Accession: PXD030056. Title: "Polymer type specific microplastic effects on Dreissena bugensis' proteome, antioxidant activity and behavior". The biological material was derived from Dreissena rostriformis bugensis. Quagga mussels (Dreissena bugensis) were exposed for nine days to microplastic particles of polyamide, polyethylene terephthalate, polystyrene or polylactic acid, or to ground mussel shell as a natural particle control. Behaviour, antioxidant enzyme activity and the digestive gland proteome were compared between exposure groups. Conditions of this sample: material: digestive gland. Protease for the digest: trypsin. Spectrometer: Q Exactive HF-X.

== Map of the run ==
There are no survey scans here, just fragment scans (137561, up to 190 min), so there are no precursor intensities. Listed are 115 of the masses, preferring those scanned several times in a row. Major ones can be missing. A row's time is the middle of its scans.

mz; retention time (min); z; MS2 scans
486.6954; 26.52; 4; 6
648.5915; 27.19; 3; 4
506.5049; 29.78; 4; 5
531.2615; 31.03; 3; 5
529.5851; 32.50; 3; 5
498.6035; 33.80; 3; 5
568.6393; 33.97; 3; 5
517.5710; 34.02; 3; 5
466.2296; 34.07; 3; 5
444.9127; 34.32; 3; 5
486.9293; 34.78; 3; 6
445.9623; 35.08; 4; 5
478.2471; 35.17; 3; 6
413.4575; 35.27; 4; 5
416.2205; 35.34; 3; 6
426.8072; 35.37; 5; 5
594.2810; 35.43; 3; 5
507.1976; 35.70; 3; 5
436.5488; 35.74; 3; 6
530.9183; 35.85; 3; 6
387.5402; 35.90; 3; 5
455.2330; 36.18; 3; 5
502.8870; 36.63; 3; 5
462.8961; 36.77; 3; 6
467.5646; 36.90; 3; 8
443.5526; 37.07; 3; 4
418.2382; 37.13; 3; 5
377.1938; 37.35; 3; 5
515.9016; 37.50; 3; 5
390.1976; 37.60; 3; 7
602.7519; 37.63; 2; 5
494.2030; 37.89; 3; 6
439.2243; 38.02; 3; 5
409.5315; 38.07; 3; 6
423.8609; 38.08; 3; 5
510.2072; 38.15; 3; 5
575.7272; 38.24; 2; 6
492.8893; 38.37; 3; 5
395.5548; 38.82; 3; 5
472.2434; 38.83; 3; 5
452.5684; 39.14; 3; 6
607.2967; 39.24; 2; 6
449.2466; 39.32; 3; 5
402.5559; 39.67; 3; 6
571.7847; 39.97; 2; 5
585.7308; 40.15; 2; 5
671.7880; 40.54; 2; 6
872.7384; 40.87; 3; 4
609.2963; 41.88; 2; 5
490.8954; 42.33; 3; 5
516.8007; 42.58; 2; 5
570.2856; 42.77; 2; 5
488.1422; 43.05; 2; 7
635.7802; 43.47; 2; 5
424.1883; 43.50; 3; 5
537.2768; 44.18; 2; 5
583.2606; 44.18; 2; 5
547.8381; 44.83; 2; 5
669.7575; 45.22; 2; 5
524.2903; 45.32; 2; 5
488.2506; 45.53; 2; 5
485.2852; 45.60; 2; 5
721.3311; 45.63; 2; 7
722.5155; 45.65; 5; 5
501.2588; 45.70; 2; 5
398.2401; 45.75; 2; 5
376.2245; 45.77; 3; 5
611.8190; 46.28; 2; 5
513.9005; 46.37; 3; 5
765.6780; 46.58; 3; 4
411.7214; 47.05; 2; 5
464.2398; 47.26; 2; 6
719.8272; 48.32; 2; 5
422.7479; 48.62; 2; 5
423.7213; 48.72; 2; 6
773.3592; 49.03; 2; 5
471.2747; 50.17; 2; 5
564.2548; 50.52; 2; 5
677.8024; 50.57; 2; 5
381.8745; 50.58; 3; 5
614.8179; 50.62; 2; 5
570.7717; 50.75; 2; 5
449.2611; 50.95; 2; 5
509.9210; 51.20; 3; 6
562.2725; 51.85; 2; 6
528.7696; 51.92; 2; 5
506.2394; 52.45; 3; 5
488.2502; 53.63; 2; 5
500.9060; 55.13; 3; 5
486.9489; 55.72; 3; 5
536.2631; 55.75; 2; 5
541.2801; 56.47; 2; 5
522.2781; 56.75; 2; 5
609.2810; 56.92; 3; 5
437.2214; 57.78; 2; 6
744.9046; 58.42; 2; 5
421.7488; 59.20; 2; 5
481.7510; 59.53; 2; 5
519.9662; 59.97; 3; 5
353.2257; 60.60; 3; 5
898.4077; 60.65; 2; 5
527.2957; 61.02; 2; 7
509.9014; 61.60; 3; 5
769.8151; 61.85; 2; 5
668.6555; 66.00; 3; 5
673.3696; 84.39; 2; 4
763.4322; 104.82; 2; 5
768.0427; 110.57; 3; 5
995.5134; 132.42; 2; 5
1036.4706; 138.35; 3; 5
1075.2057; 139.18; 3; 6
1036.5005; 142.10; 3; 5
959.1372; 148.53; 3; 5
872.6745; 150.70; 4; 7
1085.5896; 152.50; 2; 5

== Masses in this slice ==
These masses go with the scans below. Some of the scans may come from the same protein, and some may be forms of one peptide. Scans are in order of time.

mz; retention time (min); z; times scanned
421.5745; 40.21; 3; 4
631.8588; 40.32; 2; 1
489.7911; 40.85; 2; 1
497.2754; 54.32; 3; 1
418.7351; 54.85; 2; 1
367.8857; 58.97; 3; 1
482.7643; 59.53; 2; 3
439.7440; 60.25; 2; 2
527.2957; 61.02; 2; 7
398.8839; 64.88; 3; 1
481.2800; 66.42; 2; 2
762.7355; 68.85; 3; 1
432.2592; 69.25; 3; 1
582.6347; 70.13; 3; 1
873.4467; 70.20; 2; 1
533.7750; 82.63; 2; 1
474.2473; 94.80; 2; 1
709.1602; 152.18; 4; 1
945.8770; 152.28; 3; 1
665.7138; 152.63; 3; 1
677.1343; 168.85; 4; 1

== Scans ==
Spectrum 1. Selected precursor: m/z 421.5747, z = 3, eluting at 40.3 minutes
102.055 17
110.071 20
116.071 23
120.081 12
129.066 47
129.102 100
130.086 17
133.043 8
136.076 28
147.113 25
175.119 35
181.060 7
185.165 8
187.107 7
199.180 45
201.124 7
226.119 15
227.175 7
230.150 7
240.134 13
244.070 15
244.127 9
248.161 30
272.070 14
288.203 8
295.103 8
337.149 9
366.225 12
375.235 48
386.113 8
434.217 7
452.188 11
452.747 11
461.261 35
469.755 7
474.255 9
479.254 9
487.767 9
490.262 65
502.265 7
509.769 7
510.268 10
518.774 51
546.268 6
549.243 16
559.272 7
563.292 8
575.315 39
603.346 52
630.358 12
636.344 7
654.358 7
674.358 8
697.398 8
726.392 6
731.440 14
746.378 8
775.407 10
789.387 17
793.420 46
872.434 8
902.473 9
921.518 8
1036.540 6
Top candidate: LLDKYRPETK
How sure: very high
Protein: 60S ribosomal protein L7a (DPMN_156138, A0A9D4J7A4, Dreissena polymorpha)
Assignments: 147.113 = y1 | 248.161 = y2 | 474.255 = y4 | 630.358 = y5 | 793.420 = y6 | 921.518 = y7 | 461.261 = y7++ | 1036.540 = y8 | 518.774 = y8++ | 575.315 = y9++ | 227.175 = b2 | 129.102 = y1-H2O | 130.086 = y1-NH3 | 230.150 = y2-H2O | 116.071 = y2-NH3++ | 775.407 = y6-H2O | 452.747 = y7-NH3++ | 509.769 = y8-H2O++ | 199.180 = a2 | 546.268 = YRPE internal | 563.292 = DKYR internal | 102.055 = imm. E | 136.076 = imm. Y
Apparently also in the isolation window: EC(cam)NEKLDSLR (3+), giving 175.119 = y1 | 288.203 = y2 | 375.235 = y3 | 490.262 = y4 | 603.346 = y5 | 731.440 = y6

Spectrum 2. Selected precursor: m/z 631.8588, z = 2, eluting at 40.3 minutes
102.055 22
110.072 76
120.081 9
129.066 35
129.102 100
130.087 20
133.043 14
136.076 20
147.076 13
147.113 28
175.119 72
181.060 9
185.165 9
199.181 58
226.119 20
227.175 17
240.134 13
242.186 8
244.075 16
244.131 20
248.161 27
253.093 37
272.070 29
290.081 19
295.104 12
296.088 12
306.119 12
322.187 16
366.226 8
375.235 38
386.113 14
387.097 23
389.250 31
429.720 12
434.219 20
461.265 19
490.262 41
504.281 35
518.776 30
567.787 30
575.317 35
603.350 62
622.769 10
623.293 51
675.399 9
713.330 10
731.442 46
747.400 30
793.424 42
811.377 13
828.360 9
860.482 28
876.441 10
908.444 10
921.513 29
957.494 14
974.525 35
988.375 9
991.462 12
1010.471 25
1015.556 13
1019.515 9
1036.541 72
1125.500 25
Same neutral mass as scan 1, at another charge and at about the same time. The peaks in common include scan 1's y1, y2, y6, y7, y7++, y8, y8++ and y9++.
Top candidate: LLDKYRPETK
How sure: very high
Protein: 60S ribosomal protein L7a (DPMN_156138, A0A9D4J7A4, Dreissena polymorpha)
Assignments: 147.113 = y1 | 248.161 = y2 | 793.424 = y6 | 921.513 = y7 | 461.265 = y7++ | 1036.541 = y8 | 518.776 = y8++ | 575.317 = y9++ | 227.175 = b2 | 1015.556 = b8 | 129.102 = y1-H2O | 130.087 = y1-NH3 | 1019.515 = y8-NH3 | 199.181 = a2 | 102.055 = imm. E | 136.076 = imm. Y

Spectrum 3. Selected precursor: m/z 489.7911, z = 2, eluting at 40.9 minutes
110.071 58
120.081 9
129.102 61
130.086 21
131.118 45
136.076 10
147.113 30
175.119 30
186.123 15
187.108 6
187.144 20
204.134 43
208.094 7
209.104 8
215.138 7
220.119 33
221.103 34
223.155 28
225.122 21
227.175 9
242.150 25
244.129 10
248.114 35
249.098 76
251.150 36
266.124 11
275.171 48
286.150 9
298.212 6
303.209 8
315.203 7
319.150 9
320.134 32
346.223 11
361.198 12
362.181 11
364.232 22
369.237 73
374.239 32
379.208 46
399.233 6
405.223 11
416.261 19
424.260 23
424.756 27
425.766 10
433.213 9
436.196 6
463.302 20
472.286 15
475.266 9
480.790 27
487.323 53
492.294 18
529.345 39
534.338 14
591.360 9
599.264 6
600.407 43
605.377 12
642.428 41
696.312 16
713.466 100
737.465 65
Top candidate: QHAILLQR
How sure: high
Protein: 60S ribosomal protein L7a (DPMN_156138, A0A9D4J7A4, Dreissena polymorpha)
Assignments: 175.119 = y1 | 416.261 = y3 | 529.345 = y4 | 642.428 = y5 | 713.466 = y6 | 425.766 = y7++ | 266.124 = b2 | 286.150 = y2-NH3 | 399.233 = y3-NH3 | 248.114 = b2-H2O | 249.098 = b2-NH3 | 319.150 = b3-H2O | 320.134 = b3-NH3 | 480.790 = precursor-H2O++ | 298.212 = AIL internal | 110.071 = imm. H
Apparently also in the isolation window: LQHIIVAGK (2+), giving 147.113 = y1 | 204.134 = y2 | 242.150 = b2 | 275.171 = y3 | 374.239 = y4 | 379.208 = b3 | 487.323 = y5 | 492.294 = b4 | 600.407 = y6 | 605.377 = b5 | 737.465 = y7

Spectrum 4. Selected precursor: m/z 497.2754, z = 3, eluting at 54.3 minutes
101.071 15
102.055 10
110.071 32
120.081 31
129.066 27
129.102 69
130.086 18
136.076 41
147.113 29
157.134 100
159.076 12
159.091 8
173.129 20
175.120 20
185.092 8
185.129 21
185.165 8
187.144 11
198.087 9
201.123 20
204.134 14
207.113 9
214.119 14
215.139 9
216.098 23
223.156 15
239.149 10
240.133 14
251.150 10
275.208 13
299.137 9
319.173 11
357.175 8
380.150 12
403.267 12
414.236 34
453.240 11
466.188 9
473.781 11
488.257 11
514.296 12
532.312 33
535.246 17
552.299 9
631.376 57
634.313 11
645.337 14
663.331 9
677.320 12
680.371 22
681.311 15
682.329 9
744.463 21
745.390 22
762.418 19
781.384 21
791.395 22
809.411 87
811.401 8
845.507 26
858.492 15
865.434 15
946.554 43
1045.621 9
Top candidate: AGTNTVTTLVEQKK
How sure: high
Protein: 60S ribosomal protein L7a (DPMN_156138, A0A9D4J7A4, Dreissena polymorpha)
Assignments: 147.113 = y1 | 275.208 = y2 | 403.267 = y3 | 532.312 = y4 | 631.376 = y5 | 744.463 = y6 | 845.507 = y7 | 946.554 = y8 | 473.781 = y8++ | 1045.621 = y9 | 129.066 = b2 | 129.102 = y1-H2O | 130.086 = y1-NH3 | 514.296 = y4-H2O | 101.071 = a2 | 357.175 = VEQ internal | 102.055 = imm. E

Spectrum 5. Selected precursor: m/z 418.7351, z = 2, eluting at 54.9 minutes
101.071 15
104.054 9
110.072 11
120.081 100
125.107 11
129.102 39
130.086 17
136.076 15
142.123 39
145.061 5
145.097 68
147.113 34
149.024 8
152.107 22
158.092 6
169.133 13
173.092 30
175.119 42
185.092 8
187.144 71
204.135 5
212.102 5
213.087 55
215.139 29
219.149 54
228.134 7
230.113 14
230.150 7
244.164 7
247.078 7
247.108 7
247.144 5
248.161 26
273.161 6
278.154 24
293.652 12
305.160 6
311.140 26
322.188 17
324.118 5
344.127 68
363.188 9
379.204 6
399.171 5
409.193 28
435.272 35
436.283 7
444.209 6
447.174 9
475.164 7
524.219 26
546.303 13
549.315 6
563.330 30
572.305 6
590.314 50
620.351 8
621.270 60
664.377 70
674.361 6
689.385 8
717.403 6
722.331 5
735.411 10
Top candidate: TATQLFR
How sure: very high
Protein: 60S ribosomal protein L7a (DPMN_156138, A0A9D4J7A4, Dreissena polymorpha)
Assignments: 175.119 = y1 | 322.188 = y2 | 435.272 = y3 | 563.330 = y4 | 664.377 = y5 | 735.411 = y6 | 173.092 = b2 | 158.092 = y1-NH3 | 305.160 = y2-NH3 | 546.303 = y4-NH3 | 717.403 = y6-H2O | 145.097 = a2 | 101.071 = imm. Q | 120.081 = imm. F

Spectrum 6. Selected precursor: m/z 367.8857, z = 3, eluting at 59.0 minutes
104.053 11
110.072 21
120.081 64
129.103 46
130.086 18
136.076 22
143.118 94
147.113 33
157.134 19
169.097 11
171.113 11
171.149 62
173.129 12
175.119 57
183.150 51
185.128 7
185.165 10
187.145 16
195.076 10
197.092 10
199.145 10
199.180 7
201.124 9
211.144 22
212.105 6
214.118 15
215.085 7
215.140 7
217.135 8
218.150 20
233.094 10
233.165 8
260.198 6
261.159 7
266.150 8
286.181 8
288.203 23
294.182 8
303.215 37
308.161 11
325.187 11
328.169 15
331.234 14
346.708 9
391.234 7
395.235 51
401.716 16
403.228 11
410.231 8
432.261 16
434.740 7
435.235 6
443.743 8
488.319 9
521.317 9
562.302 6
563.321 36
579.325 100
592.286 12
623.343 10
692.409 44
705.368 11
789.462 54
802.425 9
Top candidate: VVNPLFEKR
How sure: very high
Protein: 60S ribosomal protein L7a (DPMN_156138, A0A9D4J7A4, Dreissena polymorpha)
Assignments: 175.119 = y1 | 303.215 = y2 | 432.261 = y3 | 579.325 = y4 | 692.409 = y5 | 346.708 = y5++ | 789.462 = y6 | 395.235 = y6++ | 199.145 = b2 | 562.302 = y4-NH3 | 443.743 = y7-NH3++ | 171.149 = a2 | 325.187 = NPL internal | 120.081 = imm. F

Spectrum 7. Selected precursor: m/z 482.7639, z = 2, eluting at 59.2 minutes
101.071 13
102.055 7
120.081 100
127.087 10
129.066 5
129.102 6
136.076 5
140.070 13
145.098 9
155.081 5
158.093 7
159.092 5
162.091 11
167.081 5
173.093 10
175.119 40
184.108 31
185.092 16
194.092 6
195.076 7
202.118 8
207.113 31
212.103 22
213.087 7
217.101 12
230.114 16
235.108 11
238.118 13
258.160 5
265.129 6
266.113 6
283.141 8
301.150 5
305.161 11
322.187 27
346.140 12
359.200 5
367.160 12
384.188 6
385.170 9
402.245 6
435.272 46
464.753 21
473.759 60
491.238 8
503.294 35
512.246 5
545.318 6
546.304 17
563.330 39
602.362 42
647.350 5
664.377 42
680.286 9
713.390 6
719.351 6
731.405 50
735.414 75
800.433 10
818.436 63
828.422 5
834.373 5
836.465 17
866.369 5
Relative to scan 5, this peptide measures about 128.06 Da heavier. Recurring here: that scan's y1, y2, y3, y4, y5 and y6. Moved by the same mass: that scan's b2 to 301.150 (b3 here).
Top candidate: QTATQLFR
How sure: very high
Protein: 60S ribosomal protein L7a (DPMN_156138, A0A9D4J7A4, Dreissena polymorpha)
Assignments: 175.119 = y1 | 322.187 = y2 | 435.272 = y3 | 563.330 = y4 | 664.377 = y5 | 735.414 = y6 | 836.465 = y7 | 230.114 = b2 | 301.150 = b3 | 158.093 = y1-NH3 | 305.161 = y2-NH3 | 545.318 = y4-H2O | 546.304 = y4-NH3 | 647.350 = y5-NH3 | 212.103 = b2-H2O | 213.087 = b2-NH3 | 283.141 = b3-H2O | 384.188 = b4-H2O | 385.170 = b4-NH3 | 512.246 = b5-H2O | 101.071 = a1 | 202.118 = a2 | 473.759 = precursor-H2O++ | 145.098 = TA-CO internal | 155.081 = TA-H2O internal | 173.093 = TA internal | 120.081 = imm. F
Apparently also in the isolation window: FSEVTNLR (2+), giving 235.108 = b2 | 402.245 = y3 | 503.294 = y4 | 602.362 = y5 | 731.405 = y6 | 818.436 = y7

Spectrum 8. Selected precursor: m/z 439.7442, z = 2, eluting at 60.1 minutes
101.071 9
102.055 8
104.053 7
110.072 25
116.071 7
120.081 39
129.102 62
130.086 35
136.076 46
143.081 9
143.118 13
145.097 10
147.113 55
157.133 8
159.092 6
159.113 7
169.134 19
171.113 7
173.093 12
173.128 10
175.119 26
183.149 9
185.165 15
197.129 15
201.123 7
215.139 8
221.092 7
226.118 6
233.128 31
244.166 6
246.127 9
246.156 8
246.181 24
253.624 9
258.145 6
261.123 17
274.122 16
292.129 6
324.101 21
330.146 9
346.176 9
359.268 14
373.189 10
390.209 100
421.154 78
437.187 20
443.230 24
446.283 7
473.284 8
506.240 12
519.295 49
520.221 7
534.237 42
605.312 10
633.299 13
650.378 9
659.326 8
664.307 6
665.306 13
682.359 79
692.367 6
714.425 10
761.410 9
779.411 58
Top candidate: VPYC(cam)IVK
How sure: very high
Protein: 60S ribosomal protein L7a (DPMN_156138, A0A9D4J7A4, Dreissena polymorpha)
Assignments: 147.113 = y1 | 246.181 = y2 | 359.268 = y3 | 519.295 = y4 | 682.359 = y5 | 779.411 = y6 | 390.209 = y6++ | 197.129 = b2 | 520.221 = b4 | 129.102 = y1-H2O | 130.086 = y1-NH3 | 169.134 = a2 | 233.128 = PY-CO internal | 246.127 = C(cam)I-CO internal | 261.123 = PY internal | 274.122 = C(cam)I internal | 324.101 = YC(cam) internal | 373.189 = C(cam)IV internal | 421.154 = PYC(cam) internal | 437.187 = YC(cam)I internal | 534.237 = PYC(cam)I internal | 136.076 = imm. Y

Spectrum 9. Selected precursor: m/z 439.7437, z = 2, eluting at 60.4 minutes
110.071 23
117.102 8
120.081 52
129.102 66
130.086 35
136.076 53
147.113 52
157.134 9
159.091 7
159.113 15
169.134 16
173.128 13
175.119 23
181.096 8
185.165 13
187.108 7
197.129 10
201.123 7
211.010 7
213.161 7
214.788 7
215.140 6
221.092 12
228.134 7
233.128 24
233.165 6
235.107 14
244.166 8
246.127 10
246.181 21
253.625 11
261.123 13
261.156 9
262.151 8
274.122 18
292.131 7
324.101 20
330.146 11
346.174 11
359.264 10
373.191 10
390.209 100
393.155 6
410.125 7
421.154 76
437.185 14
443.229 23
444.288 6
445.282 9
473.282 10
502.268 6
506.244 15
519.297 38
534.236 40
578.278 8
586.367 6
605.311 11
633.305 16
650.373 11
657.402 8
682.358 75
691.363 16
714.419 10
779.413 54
The same precursor as scan 8 and at about the same time. The peaks in common include that scan's b2, y1, y2, y3, y4, y5, y6 and y6++.
Top candidate: VPYC(cam)IVK
How sure: very high
Protein: 60S ribosomal protein L7a (DPMN_156138, A0A9D4J7A4, Dreissena polymorpha)
Assignments: 147.113 = y1 | 246.181 = y2 | 359.264 = y3 | 519.297 = y4 | 682.358 = y5 | 779.413 = y6 | 390.209 = y6++ | 197.129 = b2 | 633.305 = b5 | 129.102 = y1-H2O | 130.086 = y1-NH3 | 502.268 = y4-NH3 | 169.134 = a2 | 605.311 = a5 | 373.191 = C(cam)IV internal | 421.154 = PYC(cam) internal | 437.185 = YC(cam)I internal | 534.236 = PYC(cam)I internal | 136.076 = imm. Y

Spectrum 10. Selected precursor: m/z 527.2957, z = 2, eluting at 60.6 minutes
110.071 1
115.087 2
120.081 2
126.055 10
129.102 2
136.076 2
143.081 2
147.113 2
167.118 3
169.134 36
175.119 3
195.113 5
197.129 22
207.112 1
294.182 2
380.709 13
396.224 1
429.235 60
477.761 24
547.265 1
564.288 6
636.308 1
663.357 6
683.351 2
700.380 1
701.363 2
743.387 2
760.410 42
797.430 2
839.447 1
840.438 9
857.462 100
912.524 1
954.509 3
Top candidate: VPPPVNQFR
How sure: very high
Protein: 60S ribosomal protein L7a (DPMN_156138, A0A9D4J7A4, Dreissena polymorpha)
Assignments: 175.119 = y1 | 564.288 = y4 | 663.357 = y5 | 760.410 = y6 | 380.709 = y6++ | 857.462 = y7 | 429.235 = y7++ | 954.509 = y8 | 477.761 = y8++ | 197.129 = b2 | 294.182 = b3 | 547.265 = y4-NH3 | 743.387 = y6-NH3 | 840.438 = y7-NH3 | 169.134 = a2 | 167.118 = PP-CO internal | 195.113 = PP internal | 683.351 = PPVNQF internal | 120.081 = imm. F

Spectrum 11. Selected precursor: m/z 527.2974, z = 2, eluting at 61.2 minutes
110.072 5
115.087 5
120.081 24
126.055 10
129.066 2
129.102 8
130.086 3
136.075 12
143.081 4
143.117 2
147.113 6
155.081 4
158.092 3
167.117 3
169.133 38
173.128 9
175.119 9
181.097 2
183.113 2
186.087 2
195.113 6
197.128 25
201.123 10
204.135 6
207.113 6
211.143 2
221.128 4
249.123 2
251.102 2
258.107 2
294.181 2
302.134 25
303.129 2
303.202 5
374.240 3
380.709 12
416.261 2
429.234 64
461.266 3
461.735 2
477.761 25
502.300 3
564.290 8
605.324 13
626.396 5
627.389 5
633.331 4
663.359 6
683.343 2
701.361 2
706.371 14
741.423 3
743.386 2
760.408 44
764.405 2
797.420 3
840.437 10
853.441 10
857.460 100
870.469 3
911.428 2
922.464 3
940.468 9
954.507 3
Same precursor as scan 10. Shared peaks include scan 10's y4, y5, y6, y6++, y7, y7++, y8 and y8++.
Top candidate: VPPPVNQFR
How sure: very high
Protein: 60S ribosomal protein L7a (DPMN_156138, A0A9D4J7A4, Dreissena polymorpha)
Assignments: 175.119 = y1 | 564.290 = y4 | 663.359 = y5 | 760.408 = y6 | 380.709 = y6++ | 857.460 = y7 | 429.234 = y7++ | 954.507 = y8 | 477.761 = y8++ | 197.128 = b2 | 294.181 = b3 | 158.092 = y1-NH3 | 743.386 = y6-NH3 | 840.437 = y7-NH3 | 169.133 = a2 | 167.117 = PP-CO internal | 195.113 = PP internal | 633.331 = PPPVNQ internal | 120.081 = imm. F
Apparently also in the isolation window: AADYMQNLK (2+), giving 143.081 = b2 | 147.113 = y1 | 258.107 = b3 | 374.240 = y3 | 502.300 = y4 | 911.428 = y7

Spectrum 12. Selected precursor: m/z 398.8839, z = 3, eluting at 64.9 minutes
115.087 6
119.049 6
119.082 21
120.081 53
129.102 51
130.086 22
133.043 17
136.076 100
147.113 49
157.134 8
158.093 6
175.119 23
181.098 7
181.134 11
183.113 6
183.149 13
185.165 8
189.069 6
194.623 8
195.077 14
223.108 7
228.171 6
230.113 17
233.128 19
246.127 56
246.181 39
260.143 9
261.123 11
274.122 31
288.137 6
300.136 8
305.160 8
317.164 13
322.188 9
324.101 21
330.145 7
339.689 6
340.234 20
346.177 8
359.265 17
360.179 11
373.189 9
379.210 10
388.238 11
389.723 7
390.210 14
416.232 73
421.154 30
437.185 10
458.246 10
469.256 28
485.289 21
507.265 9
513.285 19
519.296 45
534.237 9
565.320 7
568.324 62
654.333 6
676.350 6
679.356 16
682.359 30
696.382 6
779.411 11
Relative to scan 8, this peptide measures about 316.16 Da heavier. Shared peaks include scan 8's y1, y2, y3, y4, y5, y6 and y6++. Moved by the same mass: that scan's b2 to 513.285 (b5 here).
Top candidate: KMGVPYC(cam)IVK
How sure: very high
Protein: 60S ribosomal protein L7a (DPMN_156138, A0A9D4J7A4, Dreissena polymorpha)
Assignments: 147.113 = y1 | 246.181 = y2 | 359.265 = y3 | 519.296 = y4 | 682.359 = y5 | 779.411 = y6 | 390.210 = y6++ | 260.143 = b2 | 317.164 = b3 | 416.232 = b4 | 513.285 = b5 | 676.350 = b6 | 129.102 = y1-H2O | 130.086 = y1-NH3 | 228.171 = y2-H2O | 300.136 = b3-NH3 | 388.238 = a4 | 485.289 = a5 | 288.137 = MGV internal | 373.189 = C(cam)IV internal | 421.154 = PYC(cam) internal | 437.185 = YC(cam)I internal | 534.237 = PYC(cam)I internal | 133.043 = imm. C(cam) | 136.076 = imm. Y

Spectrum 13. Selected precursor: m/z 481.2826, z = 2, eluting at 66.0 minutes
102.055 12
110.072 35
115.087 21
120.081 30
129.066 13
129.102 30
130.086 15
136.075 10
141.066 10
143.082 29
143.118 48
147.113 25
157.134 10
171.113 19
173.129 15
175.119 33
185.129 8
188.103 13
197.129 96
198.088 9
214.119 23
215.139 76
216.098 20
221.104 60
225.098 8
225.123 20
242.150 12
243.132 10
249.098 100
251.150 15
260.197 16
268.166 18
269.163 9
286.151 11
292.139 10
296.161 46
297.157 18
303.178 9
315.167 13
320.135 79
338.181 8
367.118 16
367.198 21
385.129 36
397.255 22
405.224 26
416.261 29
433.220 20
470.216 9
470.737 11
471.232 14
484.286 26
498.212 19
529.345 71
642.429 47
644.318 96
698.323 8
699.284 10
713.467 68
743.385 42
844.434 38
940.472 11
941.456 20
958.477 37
Relative to scan 3, the neutral mass is about 17.02 Da lighter. The peaks in common include scan 3's y1, y3, y4, y5 and y6.
Top candidate: (pyro)-QHAILLQR
How sure: very high
Protein: 60S ribosomal protein L7a (DPMN_156138, A0A9D4J7A4, Dreissena polymorpha)
Assignments: 175.119 = y1 | 303.178 = y2 | 416.261 = y3 | 529.345 = y4 | 642.429 = y5 | 713.467 = y6 | 249.098 = b2 | 320.135 = b3 | 433.220 = b4 | 286.151 = y2-NH3 | 221.104 = a2 | 292.139 = a3 | 405.224 = a4 | 110.072 = imm. H
Apparently also in the isolation window: ELAAVNTVC(cam)SHIK (3+), giving 147.113 = y1 | 243.132 = b2 | 260.197 = y2 | 397.255 = y3 | 484.286 = y4 | 644.318 = y5 | 743.385 = y6 | 844.434 = y7 | 958.477 = y8

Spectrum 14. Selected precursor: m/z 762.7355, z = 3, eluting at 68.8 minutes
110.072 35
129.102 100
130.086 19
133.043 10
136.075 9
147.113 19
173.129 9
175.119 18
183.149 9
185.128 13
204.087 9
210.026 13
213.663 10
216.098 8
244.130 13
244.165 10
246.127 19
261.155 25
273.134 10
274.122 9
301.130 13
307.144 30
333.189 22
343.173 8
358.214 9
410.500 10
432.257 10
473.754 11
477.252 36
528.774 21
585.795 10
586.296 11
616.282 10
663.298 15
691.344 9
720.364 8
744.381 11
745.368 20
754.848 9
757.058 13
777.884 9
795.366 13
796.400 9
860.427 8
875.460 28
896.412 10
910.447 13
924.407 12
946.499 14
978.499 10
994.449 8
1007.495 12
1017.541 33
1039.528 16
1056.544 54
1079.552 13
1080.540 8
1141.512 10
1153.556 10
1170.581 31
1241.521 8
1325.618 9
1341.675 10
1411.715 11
Top candidate: KTTSC(cam)LALAAVNPEDRNALNK
How sure: very high
Protein: 60S ribosomal protein L7a (DPMN_156138, A0A9D4J7A4, Dreissena polymorpha)
Assignments: 147.113 = y1 | 261.155 = y2 | 358.214 = y6++ | 1056.544 = y9 | 528.774 = y9++ | 1170.581 = y10 | 585.795 = y10++ | 1411.715 = y13 | 978.499 = y18++ | 1079.552 = y20++ | 691.344 = b6 | 875.460 = b8 | 946.499 = b9 | 473.754 = b9++ | 1017.541 = b10 | 129.102 = y1-H2O | 130.086 = y1-NH3 | 244.130 = y2-NH3 | 1039.528 = y9-NH3 | 1153.556 = y10-NH3 | 720.364 = b14-NH3++ | 777.884 = b15-NH3++ | 757.058 = precursor-NH3+++ | 185.128 = LA internal | 246.127 = C(cam)L-CO internal | 274.122 = C(cam)L internal | 133.043 = imm. C(cam) | 586.296 = y10++ isotope

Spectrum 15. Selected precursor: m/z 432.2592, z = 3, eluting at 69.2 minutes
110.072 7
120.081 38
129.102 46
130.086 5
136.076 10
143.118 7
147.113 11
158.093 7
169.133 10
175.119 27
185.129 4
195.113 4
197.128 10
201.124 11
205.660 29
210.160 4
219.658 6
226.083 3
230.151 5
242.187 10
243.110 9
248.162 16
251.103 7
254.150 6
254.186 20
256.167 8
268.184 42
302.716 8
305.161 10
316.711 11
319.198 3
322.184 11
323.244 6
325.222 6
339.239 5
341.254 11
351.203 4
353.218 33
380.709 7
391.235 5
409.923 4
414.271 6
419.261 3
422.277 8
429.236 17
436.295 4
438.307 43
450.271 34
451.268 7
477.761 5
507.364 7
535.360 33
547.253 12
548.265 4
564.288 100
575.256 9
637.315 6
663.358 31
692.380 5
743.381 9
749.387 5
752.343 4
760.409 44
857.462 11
Compared with scan 11, the neutral mass is about 241.18 Da heavier. The peaks in common include that scan's y1, y4, y5, y6, y6++, y7, y7++ and y8++. Shifted by that mass: that scan's b2 to 438.307 (b4 here), b3 to 535.360 (b5 here).
Top candidate: LKVPPPVNQFR
How sure: very high
Protein: 60S ribosomal protein L7a (DPMN_156138, A0A9D4J7A4, Dreissena polymorpha)
Assignments: 175.119 = y1 | 322.184 = y2 | 564.288 = y4 | 663.358 = y5 | 760.409 = y6 | 380.709 = y6++ | 857.462 = y7 | 429.236 = y7++ | 477.761 = y8++ | 242.187 = b2 | 341.254 = b3 | 438.307 = b4 | 219.658 = b4++ | 535.360 = b5 | 268.184 = b5++ | 316.711 = b6++ | 158.093 = y1-NH3 | 305.161 = y2-NH3 | 743.381 = y6-NH3 | 323.244 = b3-H2O | 507.364 = a5 | 169.133 = VP-CO internal | 195.113 = PP internal | 197.128 = VP internal | 243.110 = NQ internal | 325.222 = KVP internal | 391.235 = VPPP internal | 422.277 = KVPP internal | 120.081 = imm. F

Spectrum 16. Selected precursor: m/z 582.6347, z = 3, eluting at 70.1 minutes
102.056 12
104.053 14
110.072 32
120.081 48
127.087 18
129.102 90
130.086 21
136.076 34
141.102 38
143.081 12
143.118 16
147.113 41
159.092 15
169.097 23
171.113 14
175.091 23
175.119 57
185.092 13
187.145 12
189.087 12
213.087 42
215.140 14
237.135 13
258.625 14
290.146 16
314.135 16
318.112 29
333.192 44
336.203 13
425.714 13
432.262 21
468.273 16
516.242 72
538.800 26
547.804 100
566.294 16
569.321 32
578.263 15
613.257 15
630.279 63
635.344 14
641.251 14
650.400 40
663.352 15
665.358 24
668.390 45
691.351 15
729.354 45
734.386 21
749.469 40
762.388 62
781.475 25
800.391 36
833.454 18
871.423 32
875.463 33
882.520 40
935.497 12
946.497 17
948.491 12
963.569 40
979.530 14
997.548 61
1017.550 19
Compared with scan 14, this peptide measures about 540.30 Da lighter. Recurring here: that scan's b6, b8, b9 and b10. Shifted by that mass, divided by the ion's charge: scan 14's y9 to 516.242 (y4 here), y9++ to 258.625 (y4++ here), y10 to 630.279 (y5 here), y13 to 871.423 (y8 here).
Top candidate: KTTSC(cam)LALAAVNPEDR
How sure: very high
Protein: 60S ribosomal protein L7a (DPMN_156138, A0A9D4J7A4, Dreissena polymorpha)
Assignments: 175.119 = y1 | 290.146 = y2 | 516.242 = y4 | 258.625 = y4++ | 630.279 = y5 | 729.354 = y6 | 800.391 = y7 | 871.423 = y8 | 578.263 = b5 | 691.351 = b6 | 762.388 = b7 | 875.463 = b8 | 946.497 = b9 | 1017.550 = b10 | 613.257 = y5-NH3 | 663.352 = a6 | 734.386 = a7 | 102.056 = imm. E

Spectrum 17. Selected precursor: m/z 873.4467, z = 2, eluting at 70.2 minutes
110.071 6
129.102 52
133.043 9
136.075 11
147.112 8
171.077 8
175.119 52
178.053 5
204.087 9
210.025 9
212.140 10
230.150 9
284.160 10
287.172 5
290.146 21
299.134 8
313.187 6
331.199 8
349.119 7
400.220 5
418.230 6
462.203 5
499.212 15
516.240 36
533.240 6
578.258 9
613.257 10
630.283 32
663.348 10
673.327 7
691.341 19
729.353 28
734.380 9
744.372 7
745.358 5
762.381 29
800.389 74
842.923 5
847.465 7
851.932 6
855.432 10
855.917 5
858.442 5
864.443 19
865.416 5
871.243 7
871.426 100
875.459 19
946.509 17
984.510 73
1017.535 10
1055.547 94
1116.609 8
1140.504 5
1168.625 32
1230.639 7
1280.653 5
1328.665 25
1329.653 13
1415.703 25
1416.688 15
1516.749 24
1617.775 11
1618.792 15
Same neutral mass as scan 16, in a different charge state and at about the same time. The peaks in common include that scan's b10, y1, y2, y4, y5, y6, y7 and y8.
Top candidate: KTTSC(cam)LALAAVNPEDR
How sure: very high
Protein: 60S ribosomal protein L7a (DPMN_156138, A0A9D4J7A4, Dreissena polymorpha)
Assignments: 175.119 = y1 | 290.146 = y2 | 516.240 = y4 | 630.283 = y5 | 729.353 = y6 | 800.389 = y7 | 871.426 = y8 | 984.510 = y9 | 1055.547 = y10 | 1168.625 = y11 | 1328.665 = y12 | 1415.703 = y13 | 1516.749 = y14 | 1617.775 = y15 | 230.150 = b2 | 331.199 = b3 | 418.230 = b4 | 578.258 = b5 | 691.341 = b6 | 762.381 = b7 | 875.459 = b8 | 946.509 = b9 | 1017.535 = b10 | 1116.609 = b11 | 1230.639 = b12 | 499.212 = y4-NH3 | 613.257 = y5-NH3 | 212.140 = b2-H2O | 313.187 = b3-H2O | 400.220 = b4-H2O | 673.327 = b6-H2O | 744.372 = b7-H2O | 745.358 = b7-NH3 | 858.442 = b8-NH3 | 663.348 = a6 | 847.465 = a8 | 864.443 = precursor-H2O++ | 349.119 = TSC(cam) internal | 462.203 = TSC(cam)L internal | 133.043 = imm. C(cam)

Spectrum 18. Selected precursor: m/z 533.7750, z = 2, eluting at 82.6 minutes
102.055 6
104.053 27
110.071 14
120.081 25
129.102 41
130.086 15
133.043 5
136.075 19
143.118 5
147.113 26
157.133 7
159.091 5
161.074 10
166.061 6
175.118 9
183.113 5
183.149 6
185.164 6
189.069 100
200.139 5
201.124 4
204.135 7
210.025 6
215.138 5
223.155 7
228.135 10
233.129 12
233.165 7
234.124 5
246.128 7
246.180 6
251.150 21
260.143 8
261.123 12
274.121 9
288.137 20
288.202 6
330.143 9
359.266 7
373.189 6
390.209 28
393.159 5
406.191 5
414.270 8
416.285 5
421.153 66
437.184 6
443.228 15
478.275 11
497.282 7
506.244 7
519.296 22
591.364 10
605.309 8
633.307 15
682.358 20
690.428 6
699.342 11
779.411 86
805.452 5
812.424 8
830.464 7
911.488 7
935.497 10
Relative to scan 12, this peptide measures about 128.09 Da lighter. Shared peaks include scan 12's y1, y2, y3, y4, y5, y6 and y6++. Moved by the same mass: scan 12's b3 to 189.069 (b2 here), b4 to 288.137 (b3 here).
Top candidate: MGVPYC(cam)IVK
How sure: very high
Protein: 60S ribosomal protein L7a (DPMN_156138, A0A9D4J7A4, Dreissena polymorpha)
Assignments: 147.113 = y1 | 246.180 = y2 | 359.266 = y3 | 519.296 = y4 | 682.358 = y5 | 779.411 = y6 | 390.209 = y6++ | 935.497 = y8 | 189.069 = b2 | 288.137 = b3 | 129.102 = y1-H2O | 130.086 = y1-NH3 | 161.074 = a2 | 260.143 = a3 | 233.129 = PY-CO internal | 246.128 = C(cam)I-CO internal | 261.123 = PY internal | 274.121 = C(cam)I internal | 373.189 = C(cam)IV internal | 421.153 = PYC(cam) internal | 437.184 = YC(cam)I internal | 633.307 = PYC(cam)IV internal | 104.053 = imm. M | 133.043 = imm. C(cam) | 136.075 = imm. Y

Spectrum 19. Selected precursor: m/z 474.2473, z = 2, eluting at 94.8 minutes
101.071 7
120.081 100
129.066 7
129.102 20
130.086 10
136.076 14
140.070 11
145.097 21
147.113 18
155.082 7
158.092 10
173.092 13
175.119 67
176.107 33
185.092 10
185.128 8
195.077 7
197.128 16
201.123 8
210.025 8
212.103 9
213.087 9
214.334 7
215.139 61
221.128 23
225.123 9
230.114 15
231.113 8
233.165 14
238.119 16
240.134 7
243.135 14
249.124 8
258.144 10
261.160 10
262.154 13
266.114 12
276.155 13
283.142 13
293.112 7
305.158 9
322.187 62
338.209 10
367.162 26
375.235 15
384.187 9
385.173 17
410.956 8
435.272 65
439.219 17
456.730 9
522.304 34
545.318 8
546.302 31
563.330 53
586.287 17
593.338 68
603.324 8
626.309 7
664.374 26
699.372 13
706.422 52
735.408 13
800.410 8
Compared with scan 7, this peptide measures about 17.03 Da lighter. Shared peaks include scan 7's y1, y2, y3, y4, y5 and y6. Shifted by that mass: scan 7's b2 to 213.087.
Top candidate: (pyro)-QTATQLFR
How sure: high
Protein: 60S ribosomal protein L7a (DPMN_156138, A0A9D4J7A4, Dreissena polymorpha)
Assignments: 175.119 = y1 | 322.187 = y2 | 435.272 = y3 | 563.330 = y4 | 664.374 = y5 | 735.408 = y6 | 213.087 = b2 | 385.173 = b4 | 626.309 = b6 | 158.092 = y1-NH3 | 305.158 = y2-NH3 | 545.318 = y4-H2O | 546.302 = y4-NH3 | 195.077 = b2-H2O | 266.114 = b3-H2O | 367.162 = b4-H2O | 185.092 = a2 | 145.097 = TA-CO internal | 155.082 = TA-H2O internal | 173.092 = TA internal | 212.103 = TQ-H2O internal | 230.114 = TQ internal | 233.165 = LF-CO internal | 261.160 = LF internal | 101.071 = imm. Q | 120.081 = imm. F

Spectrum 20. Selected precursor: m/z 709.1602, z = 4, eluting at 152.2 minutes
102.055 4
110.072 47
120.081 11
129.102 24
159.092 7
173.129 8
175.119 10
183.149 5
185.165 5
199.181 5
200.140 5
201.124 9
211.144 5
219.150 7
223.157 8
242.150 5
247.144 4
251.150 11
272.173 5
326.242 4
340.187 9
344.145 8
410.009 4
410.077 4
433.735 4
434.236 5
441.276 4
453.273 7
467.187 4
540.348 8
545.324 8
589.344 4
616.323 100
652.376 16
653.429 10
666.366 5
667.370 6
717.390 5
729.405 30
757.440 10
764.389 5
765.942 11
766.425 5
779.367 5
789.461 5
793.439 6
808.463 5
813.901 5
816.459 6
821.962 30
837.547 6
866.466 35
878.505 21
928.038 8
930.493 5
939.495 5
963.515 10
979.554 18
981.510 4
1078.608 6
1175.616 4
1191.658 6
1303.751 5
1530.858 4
Top candidate: KAQLVIIAHDVDPLELVLHLPALC(cam)R
How sure: very high
Protein: 60S ribosomal protein L7a (DPMN_156138, A0A9D4J7A4, Dreissena polymorpha)
Assignments: 175.119 = y1 | 616.323 = y5 | 729.405 = y6 | 866.466 = y7 | 433.735 = y7++ | 979.554 = y8 | 1078.608 = y9 | 1530.858 = y13 | 765.942 = y13++ | 930.493 = y16++ | 666.366 = y17+++ | 200.140 = b2 | 441.276 = b4 | 540.348 = b5 | 653.429 = b6 | 837.547 = b8 | 545.324 = b10++ | 1303.751 = b12 | 652.376 = b12++ | 757.440 = b14++ | 821.962 = b15++ | 878.505 = b16++ | 928.038 = b17++ | 183.149 = PL-CO internal | 211.144 = PL internal | 223.157 = LH-CO internal | 242.150 = QL internal | 251.150 = LH internal | 326.242 = LVI internal | 340.187 = PLE internal | 453.273 = PLEL internal | 467.187 = HDVD internal | 102.055 = imm. E | 110.072 = imm. H | 434.236 = y7++ isotope

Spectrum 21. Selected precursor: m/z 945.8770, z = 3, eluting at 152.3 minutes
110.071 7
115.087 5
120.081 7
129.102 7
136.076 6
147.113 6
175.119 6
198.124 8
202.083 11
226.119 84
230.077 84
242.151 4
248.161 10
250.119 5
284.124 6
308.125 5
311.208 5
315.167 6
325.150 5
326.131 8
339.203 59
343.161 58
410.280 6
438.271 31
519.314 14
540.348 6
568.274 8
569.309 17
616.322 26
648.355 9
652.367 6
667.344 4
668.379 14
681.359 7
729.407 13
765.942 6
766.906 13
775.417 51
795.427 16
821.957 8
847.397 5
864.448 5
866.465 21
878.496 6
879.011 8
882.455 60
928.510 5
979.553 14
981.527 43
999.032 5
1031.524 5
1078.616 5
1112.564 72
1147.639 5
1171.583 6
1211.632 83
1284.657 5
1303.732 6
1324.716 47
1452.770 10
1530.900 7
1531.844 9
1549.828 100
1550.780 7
Top candidate: KAQLVIIAHDVDPLELVLHLPALC(cam)R isolated at M+2
How sure: high
Protein: 60S ribosomal protein L7a (DPMN_156138, A0A9D4J7A4, Dreissena polymorpha)
Assignments: 175.119 = y1 | 616.322 = y5 | 729.407 = y6 | 866.465 = y7 | 979.553 = y8 | 1078.616 = y9 | 1530.900 = y13 | 765.942 = y13++ | 999.032 = y17++ | 1147.639 = y20++ | 540.348 = b5 | 1303.732 = b12 | 652.367 = b12++ | 821.957 = b15++ | 878.496 = b16++ | 410.280 = b8-H2O++ | 110.071 = imm. H

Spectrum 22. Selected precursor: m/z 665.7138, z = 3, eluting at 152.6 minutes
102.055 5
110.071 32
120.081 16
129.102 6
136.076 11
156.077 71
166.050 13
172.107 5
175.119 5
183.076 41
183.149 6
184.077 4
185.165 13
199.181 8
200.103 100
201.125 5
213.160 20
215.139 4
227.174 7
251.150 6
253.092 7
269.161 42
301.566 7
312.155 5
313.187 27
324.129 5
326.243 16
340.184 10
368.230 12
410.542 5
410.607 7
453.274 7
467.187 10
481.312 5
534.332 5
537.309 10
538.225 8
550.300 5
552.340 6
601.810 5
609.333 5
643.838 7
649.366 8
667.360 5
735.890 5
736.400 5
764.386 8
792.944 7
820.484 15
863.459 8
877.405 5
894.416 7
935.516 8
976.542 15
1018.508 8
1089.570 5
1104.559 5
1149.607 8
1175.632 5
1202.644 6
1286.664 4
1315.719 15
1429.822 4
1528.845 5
Top candidate: AQLVIIAHDVDPLELVLH
How sure: very high
Protein: 60S ribosomal protein L7a (DPMN_156138, A0A9D4J7A4, Dreissena polymorpha)
Assignments: 156.077 = y1 | 269.161 = y2 | 368.230 = y3 | 481.312 = y4 | 820.484 = y7 | 935.516 = y8 | 1149.607 = y10 | 1286.664 = y11 | 643.838 = y11++ | 735.890 = y13++ | 200.103 = b2 | 313.187 = b3 | 1175.632 = b11 | 251.150 = y2-H2O | 183.076 = b2-NH3 | 172.107 = a2 | 185.165 = LV-CO internal | 199.181 = II-CO internal | 213.160 = LV internal | 227.174 = II internal | 253.092 = HD internal | 312.155 = VDP internal | 324.129 = AHD internal | 326.243 = LVI internal | 340.184 = PLE internal | 467.187 = HDVD internal | 552.340 = PLELV internal | 102.055 = imm. E | 110.071 = imm. H | 184.077 = b2-NH3 isotope

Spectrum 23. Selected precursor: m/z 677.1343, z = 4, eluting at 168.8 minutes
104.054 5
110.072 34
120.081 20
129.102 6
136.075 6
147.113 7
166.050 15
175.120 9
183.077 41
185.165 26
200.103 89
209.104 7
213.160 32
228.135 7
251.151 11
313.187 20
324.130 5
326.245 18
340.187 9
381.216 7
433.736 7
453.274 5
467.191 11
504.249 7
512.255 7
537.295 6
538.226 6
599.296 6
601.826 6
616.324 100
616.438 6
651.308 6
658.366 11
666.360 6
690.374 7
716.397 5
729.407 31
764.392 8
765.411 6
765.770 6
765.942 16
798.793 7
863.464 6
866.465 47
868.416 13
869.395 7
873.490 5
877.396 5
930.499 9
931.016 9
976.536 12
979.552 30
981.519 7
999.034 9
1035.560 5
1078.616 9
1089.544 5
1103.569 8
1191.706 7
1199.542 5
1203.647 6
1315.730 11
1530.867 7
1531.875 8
Compared with scan 20, the neutral mass is about 128.10 Da lighter. Shared peaks include that scan's y7, y7++, y8, y9, y13, y13++, y16++ and y17+++.
Top candidate: AQLVIIAHDVDPLELVLHLPALC(cam)R
How sure: very high
Protein: 60S ribosomal protein L7a (DPMN_156138, A0A9D4J7A4, Dreissena polymorpha)
Assignments: 175.120 = y1 | 616.324 = y5 | 729.407 = y6 | 866.465 = y7 | 433.736 = y7++ | 979.552 = y8 | 1078.616 = y9 | 1191.706 = y10 | 1530.867 = y13 | 765.942 = y13++ | 930.499 = y16++ | 999.034 = y17++ | 666.360 = y17+++ | 200.103 = b2 | 313.187 = b3 | 599.296 = y5-NH3 | 183.077 = b2-NH3 | 185.165 = LV-CO internal | 209.104 = AH internal | 213.160 = LV internal | 251.151 = LH internal | 324.130 = AHD internal | 326.245 = LVI internal | 340.187 = PLE internal | 453.274 = PLEL internal | 467.191 = HDVD internal | 110.072 = imm. H | 1531.875 = y13 isotope

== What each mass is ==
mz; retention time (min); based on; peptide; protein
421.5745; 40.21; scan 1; LLDKYRPETK; 60S ribosomal protein L7a (A0A9D4J7A4)
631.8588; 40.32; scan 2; LLDKYRPETK; 60S ribosomal protein L7a (A0A9D4J7A4)
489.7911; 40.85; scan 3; QHAILLQR; 60S ribosomal protein L7a (A0A9D4J7A4)
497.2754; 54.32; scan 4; AGTNTVTTLVEQKK; 60S ribosomal protein L7a (A0A9D4J7A4)
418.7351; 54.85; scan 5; TATQLFR; 60S ribosomal protein L7a (A0A9D4J7A4)
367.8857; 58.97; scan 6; VVNPLFEKR; 60S ribosomal protein L7a (A0A9D4J7A4)
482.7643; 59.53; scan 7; QTATQLFR; 60S ribosomal protein L7a (A0A9D4J7A4)
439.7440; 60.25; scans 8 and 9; VPYC(cam)IVK; 60S ribosomal protein L7a (A0A9D4J7A4)
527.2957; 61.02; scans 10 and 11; VPPPVNQFR; 60S ribosomal protein L7a (A0A9D4J7A4)
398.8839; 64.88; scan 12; KMGVPYC(cam)IVK; 60S ribosomal protein L7a (A0A9D4J7A4)
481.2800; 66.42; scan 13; (pyro)-QHAILLQR; 60S ribosomal protein L7a (A0A9D4J7A4)
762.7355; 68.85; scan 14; KTTSC(cam)LALAAVNPEDRNALNK; 60S ribosomal protein L7a (A0A9D4J7A4)
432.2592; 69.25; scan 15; LKVPPPVNQFR; 60S ribosomal protein L7a (A0A9D4J7A4)
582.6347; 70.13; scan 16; KTTSC(cam)LALAAVNPEDR; 60S ribosomal protein L7a (A0A9D4J7A4)
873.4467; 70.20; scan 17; KTTSC(cam)LALAAVNPEDR; 60S ribosomal protein L7a (A0A9D4J7A4)
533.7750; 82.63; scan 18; MGVPYC(cam)IVK; 60S ribosomal protein L7a (A0A9D4J7A4)
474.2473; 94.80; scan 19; (pyro)-QTATQLFR; 60S ribosomal protein L7a (A0A9D4J7A4)
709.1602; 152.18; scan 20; KAQLVIIAHDVDPLELVLHLPALC(cam)R; 60S ribosomal protein L7a (A0A9D4J7A4)
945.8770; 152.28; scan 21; KAQLVIIAHDVDPLELVLHLPALC(cam)R isolated at M+2; 60S ribosomal protein L7a (A0A9D4J7A4)
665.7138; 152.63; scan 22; AQLVIIAHDVDPLELVLH; 60S ribosomal protein L7a (A0A9D4J7A4)
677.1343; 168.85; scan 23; AQLVIIAHDVDPLELVLHLPALC(cam)R; 60S ribosomal protein L7a (A0A9D4J7A4)

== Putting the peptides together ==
- Scans 1, 2, 3, 4, 5, 6, 7, 8, 9, 10, 11, 12, 13, 14, 15, 16, 17, 18, 19, 20, 21, 22 and 23: 16 peptides of 60S ribosomal protein L7a (DPMN_156138, A0A9D4J7A4, Dreissena polymorpha). These scans cover residues 27-35, 66-84, 90-107, 138-185 and 197-217 of its 266 residues.